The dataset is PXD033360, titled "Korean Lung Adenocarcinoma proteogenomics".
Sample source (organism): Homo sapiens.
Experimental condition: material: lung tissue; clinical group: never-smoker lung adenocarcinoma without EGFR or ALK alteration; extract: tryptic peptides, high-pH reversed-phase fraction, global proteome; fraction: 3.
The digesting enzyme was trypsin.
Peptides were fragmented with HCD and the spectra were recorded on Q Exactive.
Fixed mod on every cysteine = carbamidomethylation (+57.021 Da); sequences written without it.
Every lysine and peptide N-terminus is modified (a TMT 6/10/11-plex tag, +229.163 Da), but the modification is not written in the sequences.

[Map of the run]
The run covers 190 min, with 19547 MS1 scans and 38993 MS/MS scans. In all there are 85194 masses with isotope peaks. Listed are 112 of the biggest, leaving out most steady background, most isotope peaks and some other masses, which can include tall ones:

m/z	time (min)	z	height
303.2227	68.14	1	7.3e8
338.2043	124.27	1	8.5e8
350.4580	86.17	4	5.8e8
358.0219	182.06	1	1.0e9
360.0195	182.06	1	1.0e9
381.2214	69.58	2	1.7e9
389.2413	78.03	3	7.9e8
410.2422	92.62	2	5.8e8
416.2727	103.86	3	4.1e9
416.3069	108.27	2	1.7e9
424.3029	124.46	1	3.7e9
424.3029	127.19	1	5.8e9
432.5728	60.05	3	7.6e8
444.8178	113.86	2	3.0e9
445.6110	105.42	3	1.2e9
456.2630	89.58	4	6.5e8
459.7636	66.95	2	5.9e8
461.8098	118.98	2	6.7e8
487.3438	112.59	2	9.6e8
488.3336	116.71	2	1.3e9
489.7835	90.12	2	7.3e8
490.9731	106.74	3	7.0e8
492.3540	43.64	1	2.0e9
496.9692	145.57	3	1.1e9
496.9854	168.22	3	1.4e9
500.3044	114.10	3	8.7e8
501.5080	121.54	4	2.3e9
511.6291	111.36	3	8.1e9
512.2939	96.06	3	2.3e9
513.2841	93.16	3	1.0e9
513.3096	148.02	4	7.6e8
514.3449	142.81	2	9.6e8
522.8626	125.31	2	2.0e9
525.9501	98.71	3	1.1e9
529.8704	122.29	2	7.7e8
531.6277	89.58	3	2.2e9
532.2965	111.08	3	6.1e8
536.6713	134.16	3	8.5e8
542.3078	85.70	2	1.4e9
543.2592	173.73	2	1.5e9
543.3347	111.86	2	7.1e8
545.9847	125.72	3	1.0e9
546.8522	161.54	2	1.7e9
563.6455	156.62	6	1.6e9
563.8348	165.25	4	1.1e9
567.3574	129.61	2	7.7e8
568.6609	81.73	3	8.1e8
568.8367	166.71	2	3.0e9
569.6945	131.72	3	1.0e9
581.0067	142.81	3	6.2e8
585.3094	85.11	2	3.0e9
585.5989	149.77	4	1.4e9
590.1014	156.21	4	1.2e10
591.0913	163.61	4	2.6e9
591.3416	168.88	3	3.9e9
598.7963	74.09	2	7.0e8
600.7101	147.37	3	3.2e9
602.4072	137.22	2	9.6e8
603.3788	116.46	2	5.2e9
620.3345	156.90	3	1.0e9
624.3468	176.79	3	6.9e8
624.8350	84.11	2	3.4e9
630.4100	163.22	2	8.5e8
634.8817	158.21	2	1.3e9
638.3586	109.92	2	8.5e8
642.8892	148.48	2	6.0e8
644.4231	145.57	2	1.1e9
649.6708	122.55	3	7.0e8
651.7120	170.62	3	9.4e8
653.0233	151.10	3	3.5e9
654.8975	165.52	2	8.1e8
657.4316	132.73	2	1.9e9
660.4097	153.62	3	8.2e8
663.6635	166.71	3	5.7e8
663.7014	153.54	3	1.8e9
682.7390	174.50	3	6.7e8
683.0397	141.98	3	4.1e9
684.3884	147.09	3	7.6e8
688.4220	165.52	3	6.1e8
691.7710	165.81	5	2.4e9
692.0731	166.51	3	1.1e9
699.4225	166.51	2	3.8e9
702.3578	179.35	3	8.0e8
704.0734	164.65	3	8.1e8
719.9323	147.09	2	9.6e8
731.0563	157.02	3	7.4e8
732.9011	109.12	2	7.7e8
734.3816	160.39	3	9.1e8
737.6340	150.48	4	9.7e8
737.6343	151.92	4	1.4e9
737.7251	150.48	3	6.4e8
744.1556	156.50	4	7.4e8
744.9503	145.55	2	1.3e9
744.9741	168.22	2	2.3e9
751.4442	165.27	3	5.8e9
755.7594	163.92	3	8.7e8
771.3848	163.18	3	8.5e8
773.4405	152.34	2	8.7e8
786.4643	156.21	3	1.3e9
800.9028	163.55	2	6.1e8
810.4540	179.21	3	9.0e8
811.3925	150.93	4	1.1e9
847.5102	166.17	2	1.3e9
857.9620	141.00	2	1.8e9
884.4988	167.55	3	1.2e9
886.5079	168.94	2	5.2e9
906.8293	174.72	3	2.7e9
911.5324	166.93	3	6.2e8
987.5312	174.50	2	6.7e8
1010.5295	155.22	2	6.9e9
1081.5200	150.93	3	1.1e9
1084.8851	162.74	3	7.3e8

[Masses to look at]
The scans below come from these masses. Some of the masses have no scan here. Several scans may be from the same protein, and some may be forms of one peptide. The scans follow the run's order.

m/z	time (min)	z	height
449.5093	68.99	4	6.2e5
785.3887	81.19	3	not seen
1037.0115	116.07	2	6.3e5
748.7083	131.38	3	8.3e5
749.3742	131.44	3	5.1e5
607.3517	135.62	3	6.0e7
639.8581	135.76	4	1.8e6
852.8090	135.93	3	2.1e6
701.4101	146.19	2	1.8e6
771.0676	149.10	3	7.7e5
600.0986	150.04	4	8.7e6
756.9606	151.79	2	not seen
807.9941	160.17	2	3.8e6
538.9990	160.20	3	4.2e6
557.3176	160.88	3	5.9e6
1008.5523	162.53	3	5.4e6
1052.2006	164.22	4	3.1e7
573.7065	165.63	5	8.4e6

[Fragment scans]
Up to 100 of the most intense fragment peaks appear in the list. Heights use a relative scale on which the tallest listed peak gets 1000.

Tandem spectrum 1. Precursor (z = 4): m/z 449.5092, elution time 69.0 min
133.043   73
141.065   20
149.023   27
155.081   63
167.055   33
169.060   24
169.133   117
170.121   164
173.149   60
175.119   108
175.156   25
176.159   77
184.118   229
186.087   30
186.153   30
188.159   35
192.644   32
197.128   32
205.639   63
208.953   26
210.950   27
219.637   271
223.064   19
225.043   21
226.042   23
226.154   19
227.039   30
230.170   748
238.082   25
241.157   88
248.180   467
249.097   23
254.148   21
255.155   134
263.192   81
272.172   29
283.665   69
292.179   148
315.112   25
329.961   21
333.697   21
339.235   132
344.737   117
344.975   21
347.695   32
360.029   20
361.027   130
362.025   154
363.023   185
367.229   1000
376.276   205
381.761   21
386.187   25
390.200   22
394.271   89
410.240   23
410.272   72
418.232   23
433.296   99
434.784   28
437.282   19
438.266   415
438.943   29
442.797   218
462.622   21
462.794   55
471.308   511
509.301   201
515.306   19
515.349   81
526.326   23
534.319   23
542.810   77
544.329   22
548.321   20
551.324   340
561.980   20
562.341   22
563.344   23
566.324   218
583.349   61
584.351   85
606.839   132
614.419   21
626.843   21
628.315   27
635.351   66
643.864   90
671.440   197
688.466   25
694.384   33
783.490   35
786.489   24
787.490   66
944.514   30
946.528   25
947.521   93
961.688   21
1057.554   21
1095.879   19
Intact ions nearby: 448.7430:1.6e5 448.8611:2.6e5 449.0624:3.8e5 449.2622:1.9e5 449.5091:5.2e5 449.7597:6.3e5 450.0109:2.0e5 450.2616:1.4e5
Fragment annotation:
- y1 +K, 376.28
- y4 +GVR, 688.47
- y4(2+), 344.74
- y5(2+) +V, 394.27
- y6(2+) +P, 442.80
- y7(2+) +G, 471.31
- y8(2+) +C, 551.32
- y10(2+) +GQ, 643.86
- b1 +H, 367.23
- b1(2+), 184.12
- b2 +A, 438.27
- b2(2+), 219.64
- b3 +A, 509.30
- b3(2+), 255.16
- b4 +G, 566.32
- b4(2+), 283.67
- b5 +Q, 694.38
- b5(2+), 347.70
- y2-17, 515.35
- y3-17, 614.42
- y4-17, 671.44
- y7-17(2+), 462.79
- y8-17(2+), 542.81
- y9-17(2+), 606.84
- y10-17(2+), 635.35
- a1, 339.24
- a2, 410.27
- int. GP, 155.08
- int. PV-28, 169.13
- int. GQ, 186.09
- int. PV, 197.13
- int. GPV, 254.15
- int. CGP, 315.11
- Imm-C(cam), 133.04
- cleaved tag, 230.17
Possible sequences: {"HAAGQCGPVGVRK": "99%"}
Protein: Retinoic acid receptor RXR-beta (RXRB, P28702)

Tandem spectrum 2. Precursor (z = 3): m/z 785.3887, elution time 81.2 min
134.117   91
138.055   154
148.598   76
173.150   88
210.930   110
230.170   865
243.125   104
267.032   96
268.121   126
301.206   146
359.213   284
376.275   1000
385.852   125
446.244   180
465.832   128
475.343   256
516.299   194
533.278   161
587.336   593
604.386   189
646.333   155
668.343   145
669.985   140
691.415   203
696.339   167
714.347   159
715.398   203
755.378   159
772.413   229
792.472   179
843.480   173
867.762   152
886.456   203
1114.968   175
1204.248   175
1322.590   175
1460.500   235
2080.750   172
Fragment annotation:
- y1 +K, 376.28
- y2 +V, 475.34
- y3 +E, 604.39
- y4 +S, 691.42
- y5 +T, 792.47
- b1 +A, 301.21
- b4 +AGS, 516.30
- b5 +A, 587.34
- b6 +Q, 715.40
- b7 +G, 772.41
- b8 +N, 886.46
- cleaved tag, 230.17
Possible sequences: {"AAGSAQGNNQACN(+0.98)STSEVK isolated at M+1": "35%", "AAGSAQGNN(+0.98)QACNSTSEVK isolated at M+1": "35%", "AAGSAQGNNQ(+0.98)ACNSTSEVK isolated at M+1": "15%", "AAGSAQGNNQACNSTSEVK isolated at M+2": "5%"}
Protein: Cingulin-like protein 1 (CGNL1, Q0VF96)

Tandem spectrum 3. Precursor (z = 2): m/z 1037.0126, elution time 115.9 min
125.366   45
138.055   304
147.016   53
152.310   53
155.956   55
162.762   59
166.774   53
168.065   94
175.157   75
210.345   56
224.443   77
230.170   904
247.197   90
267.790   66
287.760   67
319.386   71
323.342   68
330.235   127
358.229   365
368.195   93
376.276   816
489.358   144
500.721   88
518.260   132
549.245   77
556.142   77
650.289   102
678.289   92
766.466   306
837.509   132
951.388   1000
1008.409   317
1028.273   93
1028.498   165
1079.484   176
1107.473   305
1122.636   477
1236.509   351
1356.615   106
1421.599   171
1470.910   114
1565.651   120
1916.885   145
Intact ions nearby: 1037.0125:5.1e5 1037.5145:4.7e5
Fragment annotation:
- y1 +K, 376.28
- y2 +I, 489.36
- y4 +NY, 766.47
- y5 +A, 837.51
- y8 +GVE, 1122.64
- b1 +Q, 358.23
- b2 +C, 518.26
- b3 +C, 678.29
- b6 +GTD, 951.39
- b7 +G, 1008.41
- b8 +V, 1107.47
- b9 +E, 1236.51
- b11 +AN, 1421.60
- a1, 330.24
- a3, 650.29
- a8, 1079.48
- parent-17(2+), 1028.50
- cleaved tag, 230.17
Possible sequences: {"QCCGTDGVEANYIK": "99%"}
Protein: Splicing factor 3B subunit 1 (SF3B1, O75533)

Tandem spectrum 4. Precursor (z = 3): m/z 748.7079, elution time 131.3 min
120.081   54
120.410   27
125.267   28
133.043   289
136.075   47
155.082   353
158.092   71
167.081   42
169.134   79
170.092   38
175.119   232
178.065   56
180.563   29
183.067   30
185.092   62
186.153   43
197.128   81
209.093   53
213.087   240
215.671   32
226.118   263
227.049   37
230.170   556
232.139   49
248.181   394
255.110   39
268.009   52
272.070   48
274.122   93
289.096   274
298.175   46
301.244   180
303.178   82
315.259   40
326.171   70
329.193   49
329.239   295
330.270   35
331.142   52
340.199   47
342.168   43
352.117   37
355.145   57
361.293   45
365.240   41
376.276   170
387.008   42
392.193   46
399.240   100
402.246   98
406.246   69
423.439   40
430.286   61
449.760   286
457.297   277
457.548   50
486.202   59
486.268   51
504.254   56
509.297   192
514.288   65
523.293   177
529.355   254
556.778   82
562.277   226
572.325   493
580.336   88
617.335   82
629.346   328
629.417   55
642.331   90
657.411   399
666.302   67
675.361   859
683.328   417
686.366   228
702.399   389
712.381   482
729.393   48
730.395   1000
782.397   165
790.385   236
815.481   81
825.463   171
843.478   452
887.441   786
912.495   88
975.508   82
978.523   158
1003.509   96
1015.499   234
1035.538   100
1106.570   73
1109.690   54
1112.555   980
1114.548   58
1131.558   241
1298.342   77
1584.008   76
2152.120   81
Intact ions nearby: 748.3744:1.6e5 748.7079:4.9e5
Fragment annotation:
- y1 +R, 175.12
- y2 +G, 232.14
- y3 +A, 303.18
- y4 +V, 402.25
- y5 +C, 562.28
- y6 +I, 675.36
- y7 +D, 790.39
- y8 +P, 887.44
- y10 +GA, 1015.50
- y11 +P, 1112.56
- y11(2+), 556.78
- b1 +V, 329.24
- b2 +Q, 457.30
- b3 +D, 572.33
- b4 +G, 629.35
- b5 +T, 730.40
- b6 +L, 843.48
- b7 +C, 1003.51
- b8 +Q, 1131.56
- y1-17, 158.09
- b5-18, 712.38
- b6-18, 825.46
- b8-17, 1114.55
- a1, 301.24
- a5, 702.40
- a6, 815.48
- a7, 975.51
- int. PG, 155.08
- int. PD-28, 185.09
- int. PD, 213.09
- int. QP, 226.12
- int. LC, 274.12
- int. CQ, 289.10
- int. PDI, 326.17
- int. CVA, 331.14
- int. PDIC, 486.20
- Imm-C(cam), 133.04
- cleaved tag, 230.17
Possible sequences: {"VQDGTLCQPGAPDICVAGR isolated at M+1": "99%"}
Protein: ADAMTS-like protein 4 (ADAMTSL4, Q6UY14)

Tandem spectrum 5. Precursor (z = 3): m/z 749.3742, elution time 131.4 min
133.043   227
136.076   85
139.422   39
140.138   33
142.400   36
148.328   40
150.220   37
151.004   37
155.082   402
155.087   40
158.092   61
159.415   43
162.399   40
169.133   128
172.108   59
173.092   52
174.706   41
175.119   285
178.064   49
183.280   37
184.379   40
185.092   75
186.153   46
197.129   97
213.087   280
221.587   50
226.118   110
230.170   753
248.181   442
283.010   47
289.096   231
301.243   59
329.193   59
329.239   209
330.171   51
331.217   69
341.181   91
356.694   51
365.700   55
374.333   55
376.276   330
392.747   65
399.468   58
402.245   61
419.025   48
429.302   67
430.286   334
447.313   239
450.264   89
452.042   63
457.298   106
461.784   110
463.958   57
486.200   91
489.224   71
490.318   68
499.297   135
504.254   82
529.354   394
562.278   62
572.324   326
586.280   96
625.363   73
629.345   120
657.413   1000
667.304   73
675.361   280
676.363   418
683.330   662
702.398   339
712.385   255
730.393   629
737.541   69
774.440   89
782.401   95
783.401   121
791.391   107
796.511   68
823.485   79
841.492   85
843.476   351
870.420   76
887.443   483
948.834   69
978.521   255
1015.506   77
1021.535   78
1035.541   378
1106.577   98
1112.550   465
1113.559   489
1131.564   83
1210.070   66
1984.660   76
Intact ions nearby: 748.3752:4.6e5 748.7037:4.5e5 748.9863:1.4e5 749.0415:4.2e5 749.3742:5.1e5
Fragment annotation:
- y1 +R, 175.12
- y4 +VAG, 402.25
- y5 +C, 562.28
- y6 +I, 675.36
- y8 +PD, 887.44
- y10 +GA, 1015.51
- y11 +P, 1112.55
- b1 +V, 329.24
- b2 +Q, 457.30
- b3 +D, 572.32
- b4 +G, 629.35
- b5 +T, 730.39
- b6 +L, 843.48
- b8 +CQ, 1131.56
- y1-17, 158.09
- y8-17, 870.42
- b5-18, 712.39
- b8-18, 1113.56
- a1, 301.24
- a2, 429.30
- a5, 702.40
- int. PGA, 226.12
- int. PDIC, 486.20
- Imm-C(cam), 133.04
- cleaved tag, 230.17
- y6 iso1, 676.36
Possible sequences: {"VQDGTLCQPGAPDICVAGR isolated at M+3": "85%", "other": "15%"}
Protein: ADAMTS-like protein 4 (ADAMTSL4, Q6UY14)

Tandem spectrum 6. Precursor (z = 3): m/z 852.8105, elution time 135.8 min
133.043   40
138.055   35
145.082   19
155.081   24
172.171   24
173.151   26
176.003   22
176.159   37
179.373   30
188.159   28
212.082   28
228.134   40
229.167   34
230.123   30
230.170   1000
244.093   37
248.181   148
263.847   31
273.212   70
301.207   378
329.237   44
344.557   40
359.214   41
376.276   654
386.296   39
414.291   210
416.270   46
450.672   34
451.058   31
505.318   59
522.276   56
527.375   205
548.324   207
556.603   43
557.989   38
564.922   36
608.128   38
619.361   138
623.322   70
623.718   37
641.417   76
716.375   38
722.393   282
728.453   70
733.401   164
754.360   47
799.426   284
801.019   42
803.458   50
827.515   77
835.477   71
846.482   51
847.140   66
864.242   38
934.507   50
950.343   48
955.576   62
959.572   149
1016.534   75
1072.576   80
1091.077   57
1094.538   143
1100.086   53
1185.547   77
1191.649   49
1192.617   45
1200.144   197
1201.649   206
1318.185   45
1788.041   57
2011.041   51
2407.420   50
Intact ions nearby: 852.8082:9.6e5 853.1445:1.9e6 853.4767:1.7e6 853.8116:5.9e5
Fragment annotation:
- y1 +K, 376.28
- y3 +GD, 548.32
- y4 +A, 619.36
- y5 +N, 733.40
- y6 +L, 846.48
- y7 +I, 959.57
- b1 +A, 301.21
- b2 +L, 414.29
- b3 +I, 527.38
- b4 +N, 641.42
- b5 +S, 728.45
- b6 +V, 827.52
- b7 +Q, 955.58
- b12(2+), 799.43
- b18(2+), 1091.08
- y5-17, 716.38
- a1, 273.21
- a2, 386.30
- parent-17(3+), 847.14
- int. IN, 228.13
- int. AGD, 244.09
- cleaved tag, 230.17
Possible sequences: {"ALINSVQQNREDILNAGDK": "99%"}
Protein: Non-structural maintenance of chromosomes element 4 homolog A (NSMCE4A, Q9NXX6)

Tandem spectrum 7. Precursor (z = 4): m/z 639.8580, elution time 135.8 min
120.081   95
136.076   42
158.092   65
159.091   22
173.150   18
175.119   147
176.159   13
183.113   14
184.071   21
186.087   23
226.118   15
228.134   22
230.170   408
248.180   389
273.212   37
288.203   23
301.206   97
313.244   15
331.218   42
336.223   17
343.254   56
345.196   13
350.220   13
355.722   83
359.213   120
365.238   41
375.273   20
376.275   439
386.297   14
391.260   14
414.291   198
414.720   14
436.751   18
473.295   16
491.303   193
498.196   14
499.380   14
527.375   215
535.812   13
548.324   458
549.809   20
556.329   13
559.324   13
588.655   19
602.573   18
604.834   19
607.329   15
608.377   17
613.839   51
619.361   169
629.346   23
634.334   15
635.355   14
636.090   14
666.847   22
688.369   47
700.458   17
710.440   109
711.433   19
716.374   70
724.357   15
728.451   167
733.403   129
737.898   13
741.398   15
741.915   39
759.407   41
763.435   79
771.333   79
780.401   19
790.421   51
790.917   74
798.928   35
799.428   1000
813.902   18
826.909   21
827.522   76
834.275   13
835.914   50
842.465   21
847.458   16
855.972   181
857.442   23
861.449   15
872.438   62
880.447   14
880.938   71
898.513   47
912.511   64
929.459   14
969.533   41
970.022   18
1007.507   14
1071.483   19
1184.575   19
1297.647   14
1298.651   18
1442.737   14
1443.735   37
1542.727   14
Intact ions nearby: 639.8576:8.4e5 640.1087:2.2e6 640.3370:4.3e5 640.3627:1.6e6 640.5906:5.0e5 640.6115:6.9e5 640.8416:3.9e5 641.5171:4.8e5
The same neutral mass as scan 6, in a different charge state and at about the same time. Recurring here: that scan's b3, b5, b6, b12(2+), y1, y3, y4 and y5.
Fragment annotation:
- y1 +K, 376.28
- y2 +D, 491.30
- y3 +G, 548.32
- y4 +A, 619.36
- y5 +N, 733.40
- b1 +A, 301.21
- b2 +L, 414.29
- b3 +I, 527.38
- b5 +NS, 728.45
- b6 +V, 827.52
- b11(2+), 741.92
- b12(2+) +D, 799.43
- b13(2+) +I, 855.97
- b14(2+) +L, 912.51
- b15(2+) +N, 969.53
- y2-18, 473.30
- y5-17, 716.37
- b5-18, 710.44
- b12-18(2+), 790.42
- b12-17(2+), 790.92
- b13-17(2+), 847.46
- a1, 273.21
- a2, 386.30
- a3, 499.38
- a5, 700.46
- parent-18(4+), 635.36
- int. NA-28, 158.09
- int. NA, 186.09
- int. IN, 228.13
- cleaved tag, 230.17
Possible sequences: {"ALINSVQQNREDILNAGDK": "99%"}
Protein: Non-structural maintenance of chromosomes element 4 homolog A (NSMCE4A, Q9NXX6)

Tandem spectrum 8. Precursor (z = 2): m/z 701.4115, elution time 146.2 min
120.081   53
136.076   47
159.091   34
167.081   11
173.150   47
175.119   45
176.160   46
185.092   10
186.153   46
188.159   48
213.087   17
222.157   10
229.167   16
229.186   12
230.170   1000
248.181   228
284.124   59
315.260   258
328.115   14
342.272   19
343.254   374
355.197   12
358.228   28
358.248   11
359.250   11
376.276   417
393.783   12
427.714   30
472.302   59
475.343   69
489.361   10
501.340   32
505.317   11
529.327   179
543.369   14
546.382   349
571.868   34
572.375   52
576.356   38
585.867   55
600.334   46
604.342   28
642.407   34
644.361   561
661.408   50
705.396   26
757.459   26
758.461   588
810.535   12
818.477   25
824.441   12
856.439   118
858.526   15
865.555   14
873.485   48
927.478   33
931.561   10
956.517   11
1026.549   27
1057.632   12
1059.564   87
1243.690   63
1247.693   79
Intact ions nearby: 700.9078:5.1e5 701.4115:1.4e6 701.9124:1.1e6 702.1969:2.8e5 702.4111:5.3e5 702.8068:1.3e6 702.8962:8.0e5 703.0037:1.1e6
Fragment annotation:
- y1 +K, 376.28
- y2 +V, 475.34
- y3 +A, 546.38
- y4 +D, 661.41
- y5 +P, 758.46
- y6 +D, 873.49
- y7 +W, 1059.56
- b1 +I, 343.25
- b3 +WD, 644.36
- b5 +PD, 856.44
- b6 +A, 927.48
- b7 +V, 1026.55
- y1-17, 359.25
- a1, 315.26
- a2, 501.34
- int. DP-28, 185.09
- int. DP, 213.09
- int. PDA, 284.12
- int. DPD, 328.12
- Imm-W, 159.09
- cleaved tag, 230.17
Possible sequences: {"IWDPDAVK": "99%"}
Protein: Dihydropyrimidinase-related protein 3 (DPYSL3, Q14195)

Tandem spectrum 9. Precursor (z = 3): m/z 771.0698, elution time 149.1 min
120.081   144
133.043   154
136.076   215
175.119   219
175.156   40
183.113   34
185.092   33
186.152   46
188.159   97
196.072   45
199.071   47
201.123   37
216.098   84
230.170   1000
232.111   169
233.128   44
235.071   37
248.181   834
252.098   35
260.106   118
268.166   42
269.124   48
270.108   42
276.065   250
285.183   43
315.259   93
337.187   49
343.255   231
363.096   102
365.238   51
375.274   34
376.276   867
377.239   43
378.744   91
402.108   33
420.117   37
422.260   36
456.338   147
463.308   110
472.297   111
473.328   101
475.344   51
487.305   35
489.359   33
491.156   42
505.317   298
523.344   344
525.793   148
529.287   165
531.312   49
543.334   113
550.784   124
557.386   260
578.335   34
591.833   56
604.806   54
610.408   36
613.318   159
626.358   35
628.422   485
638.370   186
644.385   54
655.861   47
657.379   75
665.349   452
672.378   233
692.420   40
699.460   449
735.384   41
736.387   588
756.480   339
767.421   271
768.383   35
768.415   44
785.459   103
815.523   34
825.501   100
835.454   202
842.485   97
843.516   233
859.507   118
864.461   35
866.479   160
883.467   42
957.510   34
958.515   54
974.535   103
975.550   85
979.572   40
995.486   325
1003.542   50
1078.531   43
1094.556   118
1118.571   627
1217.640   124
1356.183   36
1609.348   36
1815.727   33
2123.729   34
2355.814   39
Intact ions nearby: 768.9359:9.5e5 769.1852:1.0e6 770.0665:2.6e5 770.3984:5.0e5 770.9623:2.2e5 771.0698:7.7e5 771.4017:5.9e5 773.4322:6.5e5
Fragment annotation:
- y1 +K, 376.28
- y2 +E, 505.32
- y3 +C, 665.35
- y4 +A, 736.39
- y5 +V, 835.45
- y6 +C, 995.49
- y7 +V, 1094.56
- b1 +I, 343.26
- b2 +L, 456.34
- b3 +T, 557.39
- b4 +A, 628.42
- b5 +A, 699.46
- b6 +G, 756.48
- b7 +S, 843.52
- b8 +C, 1003.54
- b9 +D, 1118.57
- b10 +V, 1217.64
- y2-18, 487.31
- b4-18, 610.41
- b7-18, 825.50
- a1, 315.26
- a7, 815.52
- a8, 975.55
- int. AGS, 216.10
- int. VC-28, 232.11
- int. VC, 260.11
- int. CD, 276.07
- int. SCD, 363.10
- int. GSCD, 420.12
- Imm-C(cam), 133.04
- cleaved tag, 230.17
Possible sequences: {"ILTAAGSCDVVCVACEK": "99%"}
Protein: Protein HIRA (HIRA, P54198)

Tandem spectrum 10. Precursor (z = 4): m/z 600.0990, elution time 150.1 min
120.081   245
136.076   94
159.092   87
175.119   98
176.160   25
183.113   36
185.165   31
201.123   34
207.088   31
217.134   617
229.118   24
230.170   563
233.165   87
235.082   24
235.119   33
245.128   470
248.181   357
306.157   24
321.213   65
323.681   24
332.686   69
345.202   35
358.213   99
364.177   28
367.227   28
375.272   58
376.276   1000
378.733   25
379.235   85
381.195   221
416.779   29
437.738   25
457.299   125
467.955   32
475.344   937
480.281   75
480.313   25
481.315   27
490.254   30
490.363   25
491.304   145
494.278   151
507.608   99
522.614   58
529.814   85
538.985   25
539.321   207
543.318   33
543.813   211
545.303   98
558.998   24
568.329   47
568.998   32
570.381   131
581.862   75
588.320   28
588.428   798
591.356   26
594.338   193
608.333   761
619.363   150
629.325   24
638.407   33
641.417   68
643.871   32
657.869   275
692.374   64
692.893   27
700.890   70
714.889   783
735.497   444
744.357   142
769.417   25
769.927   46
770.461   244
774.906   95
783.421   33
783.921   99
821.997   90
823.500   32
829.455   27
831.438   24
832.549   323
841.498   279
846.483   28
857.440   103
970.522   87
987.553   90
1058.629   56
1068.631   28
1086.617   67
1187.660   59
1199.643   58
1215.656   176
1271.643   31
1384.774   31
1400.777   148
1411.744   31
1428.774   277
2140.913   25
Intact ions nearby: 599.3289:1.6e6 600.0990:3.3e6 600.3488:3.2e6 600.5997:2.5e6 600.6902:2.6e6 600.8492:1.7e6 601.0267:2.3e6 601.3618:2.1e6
Fragment annotation:
- y1 +K, 376.28
- y2 +V, 475.34
- y3 +I, 588.43
- y4 +F, 735.50
- y5 +P, 832.55
- y5(2+), 416.78
- b2 +ME, 490.25
- b3(2+) +R, 323.68
- b4(2+) +D, 381.20
- b5(2+) +I, 437.74
- b6 +L, 987.55
- b6(2+), 494.28
- b7 +V, 1086.62
- b7(2+), 543.81
- b8 +E, 1215.66
- b8(2+), 608.33
- b9(2+) +V, 657.87
- b10 +N, 1428.77
- b10(2+), 714.89
- b11(2+) +H, 783.42
- b11(3+), 522.61
- b3-17, 629.33
- b4-17, 744.36
- b5-17, 857.44
- b6-17, 970.52
- b10-17, 1411.74
- b11-17(2+), 774.91
- a7, 1058.63
- a8, 1187.66
- a10, 1400.78
- int. DI-28, 201.12
- int. PF-28, 217.13
- int. DI, 229.12
- int. HP, 235.12
- int. PF, 245.13
- int. PFI, 358.21
- Imm-F, 120.08
- cleaved tag, 230.17
Possible sequences: {"MERDILVEVNHPFIVK": "99%"}
Protein: Ribosomal protein S6 kinase alpha-3 (RPS6KA3, P51812) (or a close relative)

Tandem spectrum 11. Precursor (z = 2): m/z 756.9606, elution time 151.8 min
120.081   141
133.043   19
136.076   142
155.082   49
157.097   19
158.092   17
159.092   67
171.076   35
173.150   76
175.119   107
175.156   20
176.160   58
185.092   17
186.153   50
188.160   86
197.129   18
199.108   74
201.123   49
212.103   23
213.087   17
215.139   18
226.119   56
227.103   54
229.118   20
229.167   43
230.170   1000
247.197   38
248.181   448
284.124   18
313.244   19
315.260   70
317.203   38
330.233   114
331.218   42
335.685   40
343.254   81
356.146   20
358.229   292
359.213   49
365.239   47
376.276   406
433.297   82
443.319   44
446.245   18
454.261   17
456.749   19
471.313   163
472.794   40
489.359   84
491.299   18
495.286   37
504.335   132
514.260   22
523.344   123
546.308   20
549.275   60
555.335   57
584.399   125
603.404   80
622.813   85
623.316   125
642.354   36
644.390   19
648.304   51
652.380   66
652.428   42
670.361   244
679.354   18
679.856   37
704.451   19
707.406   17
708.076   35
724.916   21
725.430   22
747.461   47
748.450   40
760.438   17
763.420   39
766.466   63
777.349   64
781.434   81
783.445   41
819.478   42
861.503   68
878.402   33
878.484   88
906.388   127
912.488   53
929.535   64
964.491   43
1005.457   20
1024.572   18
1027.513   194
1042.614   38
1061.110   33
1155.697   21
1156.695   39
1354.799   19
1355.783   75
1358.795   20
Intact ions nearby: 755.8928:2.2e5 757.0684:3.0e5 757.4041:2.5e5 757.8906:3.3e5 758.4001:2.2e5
Fragment annotation:
- y1 +K, 376.28
- y2 +L, 489.36
- y3 +Y, 652.43
- y4 +N, 766.47
- y5 +Y, 929.54
- y6 +L, 1042.61
- y7 +I, 1155.70
- b1 +Q, 358.23
- b2 +I, 471.31
- b3 +L, 584.40
- b4 +Y, 747.46
- b5 +N, 861.50
- b6 +Y, 1024.57
- a1, 330.23
- a2, 443.32
- parent-17(2+), 748.45
- Imm-Y, 136.08
- cleaved tag, 230.17
Possible sequences: {"QILYNYLK": "99%"}
Protein: Cingulin-like protein 1 (CGNL1, Q0VF96)

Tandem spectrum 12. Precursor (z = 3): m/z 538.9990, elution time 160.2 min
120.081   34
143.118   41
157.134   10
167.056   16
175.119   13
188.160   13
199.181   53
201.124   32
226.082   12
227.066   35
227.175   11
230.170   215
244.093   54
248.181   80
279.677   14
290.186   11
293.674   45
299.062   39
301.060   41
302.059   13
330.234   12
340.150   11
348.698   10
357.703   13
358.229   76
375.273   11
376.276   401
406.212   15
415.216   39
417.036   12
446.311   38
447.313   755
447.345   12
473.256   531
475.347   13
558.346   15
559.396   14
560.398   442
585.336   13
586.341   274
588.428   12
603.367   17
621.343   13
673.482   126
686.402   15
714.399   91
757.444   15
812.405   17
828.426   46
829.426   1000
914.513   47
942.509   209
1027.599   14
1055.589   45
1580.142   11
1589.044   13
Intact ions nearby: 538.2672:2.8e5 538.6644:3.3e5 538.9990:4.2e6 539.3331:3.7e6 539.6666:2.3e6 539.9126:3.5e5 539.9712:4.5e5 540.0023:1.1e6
Fragment annotation:
- y1 +K, 376.28
- y2 +A, 447.31
- y3 +I, 560.40
- y4 +L, 673.48
- b1 +Q, 358.23
- b2 +D, 473.26
- b3 +L, 586.34
- b4 +Q, 714.40
- b5 +D, 829.43
- b6 +L, 942.51
- b7 +L, 1055.59
- b5-17, 812.41
- a1, 330.23
- a3, 558.35
- a4, 686.40
- a6, 914.51
- a7, 1027.60
- int. LL-28, 199.18
- int. LL, 227.18
- int. QD, 244.09
- cleaved tag, 230.17
Possible sequences: {"QDLQDLLIAK": "99%"}
Protein: Cingulin-like protein 1 (CGNL1, Q0VF96)

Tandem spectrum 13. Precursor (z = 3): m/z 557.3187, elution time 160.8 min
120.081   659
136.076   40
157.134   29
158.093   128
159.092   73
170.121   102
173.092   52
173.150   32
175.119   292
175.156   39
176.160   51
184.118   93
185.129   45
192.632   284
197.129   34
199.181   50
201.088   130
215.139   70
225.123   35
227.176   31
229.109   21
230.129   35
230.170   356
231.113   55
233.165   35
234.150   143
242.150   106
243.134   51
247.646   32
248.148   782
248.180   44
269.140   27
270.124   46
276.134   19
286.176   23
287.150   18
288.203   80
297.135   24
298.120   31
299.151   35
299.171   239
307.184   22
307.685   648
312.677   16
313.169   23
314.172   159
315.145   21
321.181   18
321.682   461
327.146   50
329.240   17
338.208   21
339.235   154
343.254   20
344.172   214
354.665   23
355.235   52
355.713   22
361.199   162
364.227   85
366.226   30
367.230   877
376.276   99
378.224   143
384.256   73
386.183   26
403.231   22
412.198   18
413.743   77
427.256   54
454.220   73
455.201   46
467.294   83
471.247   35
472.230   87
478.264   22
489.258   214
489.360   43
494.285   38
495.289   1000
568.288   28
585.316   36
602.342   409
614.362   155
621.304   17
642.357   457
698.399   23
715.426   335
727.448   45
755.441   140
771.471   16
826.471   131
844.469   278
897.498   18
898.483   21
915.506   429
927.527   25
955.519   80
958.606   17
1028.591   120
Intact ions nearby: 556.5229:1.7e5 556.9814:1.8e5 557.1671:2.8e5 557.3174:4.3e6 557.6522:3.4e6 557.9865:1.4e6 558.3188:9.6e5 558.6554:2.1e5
Fragment annotation:
- y1 +R, 175.12
- y2 +W, 361.20
- y3 +Q, 489.26
- y4 +L, 602.34
- y5 +I, 715.43
- y6 +E, 844.47
- y7 +A, 915.51
- y8 +L, 1028.59
- b1 +H, 367.23
- b1(2+), 184.12
- b2 +Q, 495.29
- b2(2+), 248.15
- b3 +F, 642.36
- b3(2+), 321.68
- b4 +L, 755.44
- b4(2+), 378.22
- b5 +A, 826.47
- b5(2+), 413.74
- b6 +E, 955.52
- b6(2+), 478.26
- y1-17, 158.09
- y2-17, 344.17
- y3-18, 471.25
- y3-17, 472.23
- y4-17, 585.32
- y5-17, 698.40
- y7-18, 897.50
- y7-17, 898.48
- b3-18(2+), 312.68
- b3-17(2+), 313.17
- a1, 339.24
- a2, 467.29
- a3, 614.36
- a4, 727.45
- a6, 927.53
- int. LA-28, 157.13
- int. AE-28, 173.09
- int. LA, 185.13
- int. IL-28, 199.18
- int. AE, 201.09
- int. EI-28, 215.14
- int. EI-18, 225.12
- int. IL, 227.18
- int. LQ, 242.15
- int. EI, 243.13
- int. QF, 276.13
- int. QW-28, 287.15
- int. LAE, 314.17
- int. QW, 315.15
- int. ILQ, 355.24
- int. LAEI, 427.26
- Imm-F, 120.08
- Imm-W, 159.09
- cleaved tag, 230.17
Possible sequences: {"HQFLAEILQWR": "99%"}
Protein: Disco-interacting protein 2 homolog B (DIP2B, Q9P265)

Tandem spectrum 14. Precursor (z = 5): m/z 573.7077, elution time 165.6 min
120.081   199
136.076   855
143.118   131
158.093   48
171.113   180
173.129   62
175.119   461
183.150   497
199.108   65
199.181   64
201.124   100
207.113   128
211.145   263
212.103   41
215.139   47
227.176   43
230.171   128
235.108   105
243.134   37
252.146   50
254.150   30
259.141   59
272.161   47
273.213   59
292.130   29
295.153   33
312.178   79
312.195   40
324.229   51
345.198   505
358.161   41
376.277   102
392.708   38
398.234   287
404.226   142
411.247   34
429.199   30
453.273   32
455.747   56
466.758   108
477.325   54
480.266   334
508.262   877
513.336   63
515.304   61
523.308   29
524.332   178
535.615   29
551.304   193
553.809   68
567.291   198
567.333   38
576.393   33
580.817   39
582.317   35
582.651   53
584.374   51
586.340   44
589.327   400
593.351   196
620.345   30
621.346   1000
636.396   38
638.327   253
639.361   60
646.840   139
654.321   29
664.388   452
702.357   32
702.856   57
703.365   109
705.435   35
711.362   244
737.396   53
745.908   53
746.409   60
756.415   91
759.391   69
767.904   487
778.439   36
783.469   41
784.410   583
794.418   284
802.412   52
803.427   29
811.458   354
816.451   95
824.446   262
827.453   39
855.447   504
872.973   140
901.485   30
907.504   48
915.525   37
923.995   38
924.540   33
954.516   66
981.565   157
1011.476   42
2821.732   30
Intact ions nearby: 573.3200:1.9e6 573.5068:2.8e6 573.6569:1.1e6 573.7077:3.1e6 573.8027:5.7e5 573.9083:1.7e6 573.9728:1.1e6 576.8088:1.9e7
Fragment annotation:
- y1 +R, 175.12
- y2 +H, 312.18
- y3 +V, 411.25
- y4 +L, 524.33
- y5 +D, 639.36
- y6(2+) +R, 398.23
- y7(2+) +D, 455.75
- b1 +D, 345.20
- b2 +Y, 508.26
- b3 +I, 621.35
- b4 +Y, 784.41
- b5 +A, 855.45
- b6 +V, 954.52
- y1-17, 158.09
- y2-17, 295.15
- y6-17, 778.44
- a2, 480.27
- a3, 593.35
- a4, 756.42
- a5, 827.45
- int. AV-28, 143.12
- int. AV, 171.11
- int. VT-28, 173.13
- int. PL-28, 183.15
- int. TP, 199.11
- int. LL-28, 199.18
- int. VT, 201.12
- int. YA-28, 207.11
- int. PL, 211.15
- int. LE-28, 215.14
- int. LL, 227.18
- int. YA, 235.11
- int. LE, 243.13
- int. AVT-18, 254.15
- int. AVT, 272.16
- int. TPL, 312.20
- int. PLL, 324.23
- int. LED, 358.16
- int. LEDA, 429.20
- int. PLLE, 453.27
- Imm-Y, 136.08
- cleaved tag, 230.17
Possible sequences: {"DYIYAVTPLLEDALM(+15.99)DRDLVHR isolated at M+1": "80%", "DYIYAVTP(+15.99)LLEDALMDRDLVHR isolated at M+1": "10%"}
Protein: Splicing factor 3B subunit 1 (SF3B1, O75533)

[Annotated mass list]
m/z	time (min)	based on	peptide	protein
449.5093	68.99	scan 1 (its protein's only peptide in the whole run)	HAAGQCGPVGVRK	RXRB (rests on one peptide)
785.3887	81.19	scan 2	AAGSAQGNNQACN(+0.98)STSEVK isolated at M+1 (uncertain)	CGNL1
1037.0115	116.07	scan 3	QCCGTDGVEANYIK	SF3B1
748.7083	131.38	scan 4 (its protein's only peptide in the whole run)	VQDGTLCQPGAPDICVAGR isolated at M+1	ADAMTSL4 (rests on one peptide)
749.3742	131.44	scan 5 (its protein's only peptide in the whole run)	VQDGTLCQPGAPDICVAGR isolated at M+3	ADAMTSL4 (rests on one peptide)
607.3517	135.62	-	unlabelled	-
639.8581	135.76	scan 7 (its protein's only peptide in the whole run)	ALINSVQQNREDILNAGDK	NSMCE4A (rests on one peptide)
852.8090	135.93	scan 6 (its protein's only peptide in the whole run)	ALINSVQQNREDILNAGDK	NSMCE4A (rests on one peptide)
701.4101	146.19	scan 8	IWDPDAVK	DPYSL3
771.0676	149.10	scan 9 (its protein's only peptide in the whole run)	ILTAAGSCDVVCVACEK	HIRA (rests on one peptide)
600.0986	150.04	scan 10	MERDILVEVNHPFIVK	RPS6KA3 (or a close relative)
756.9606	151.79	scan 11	QILYNYLK	CGNL1
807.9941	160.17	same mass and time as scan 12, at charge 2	QDLQDLLIAK	CGNL1
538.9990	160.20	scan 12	QDLQDLLIAK	CGNL1
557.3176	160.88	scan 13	HQFLAEILQWR	DIP2B
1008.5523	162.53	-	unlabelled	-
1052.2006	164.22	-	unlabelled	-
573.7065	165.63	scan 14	DYIYAVTPLLEDALM(+15.99)DRDLVHR isolated at M+1 (site uncertain)	SF3B1

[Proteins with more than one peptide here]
- Scans 2, 11 and 12: 3 peptides of Cingulin-like protein 1 (CGNL1, Q0VF96). These scans cover residues 557-564, 592-610 and 737-746 of its 1302 residues.
- Scans 3 and 14: 2 peptides of Splicing factor 3B subunit 1 (SF3B1, O75533). These scans cover residues 794-807 and 1164-1185 of its 1304 residues.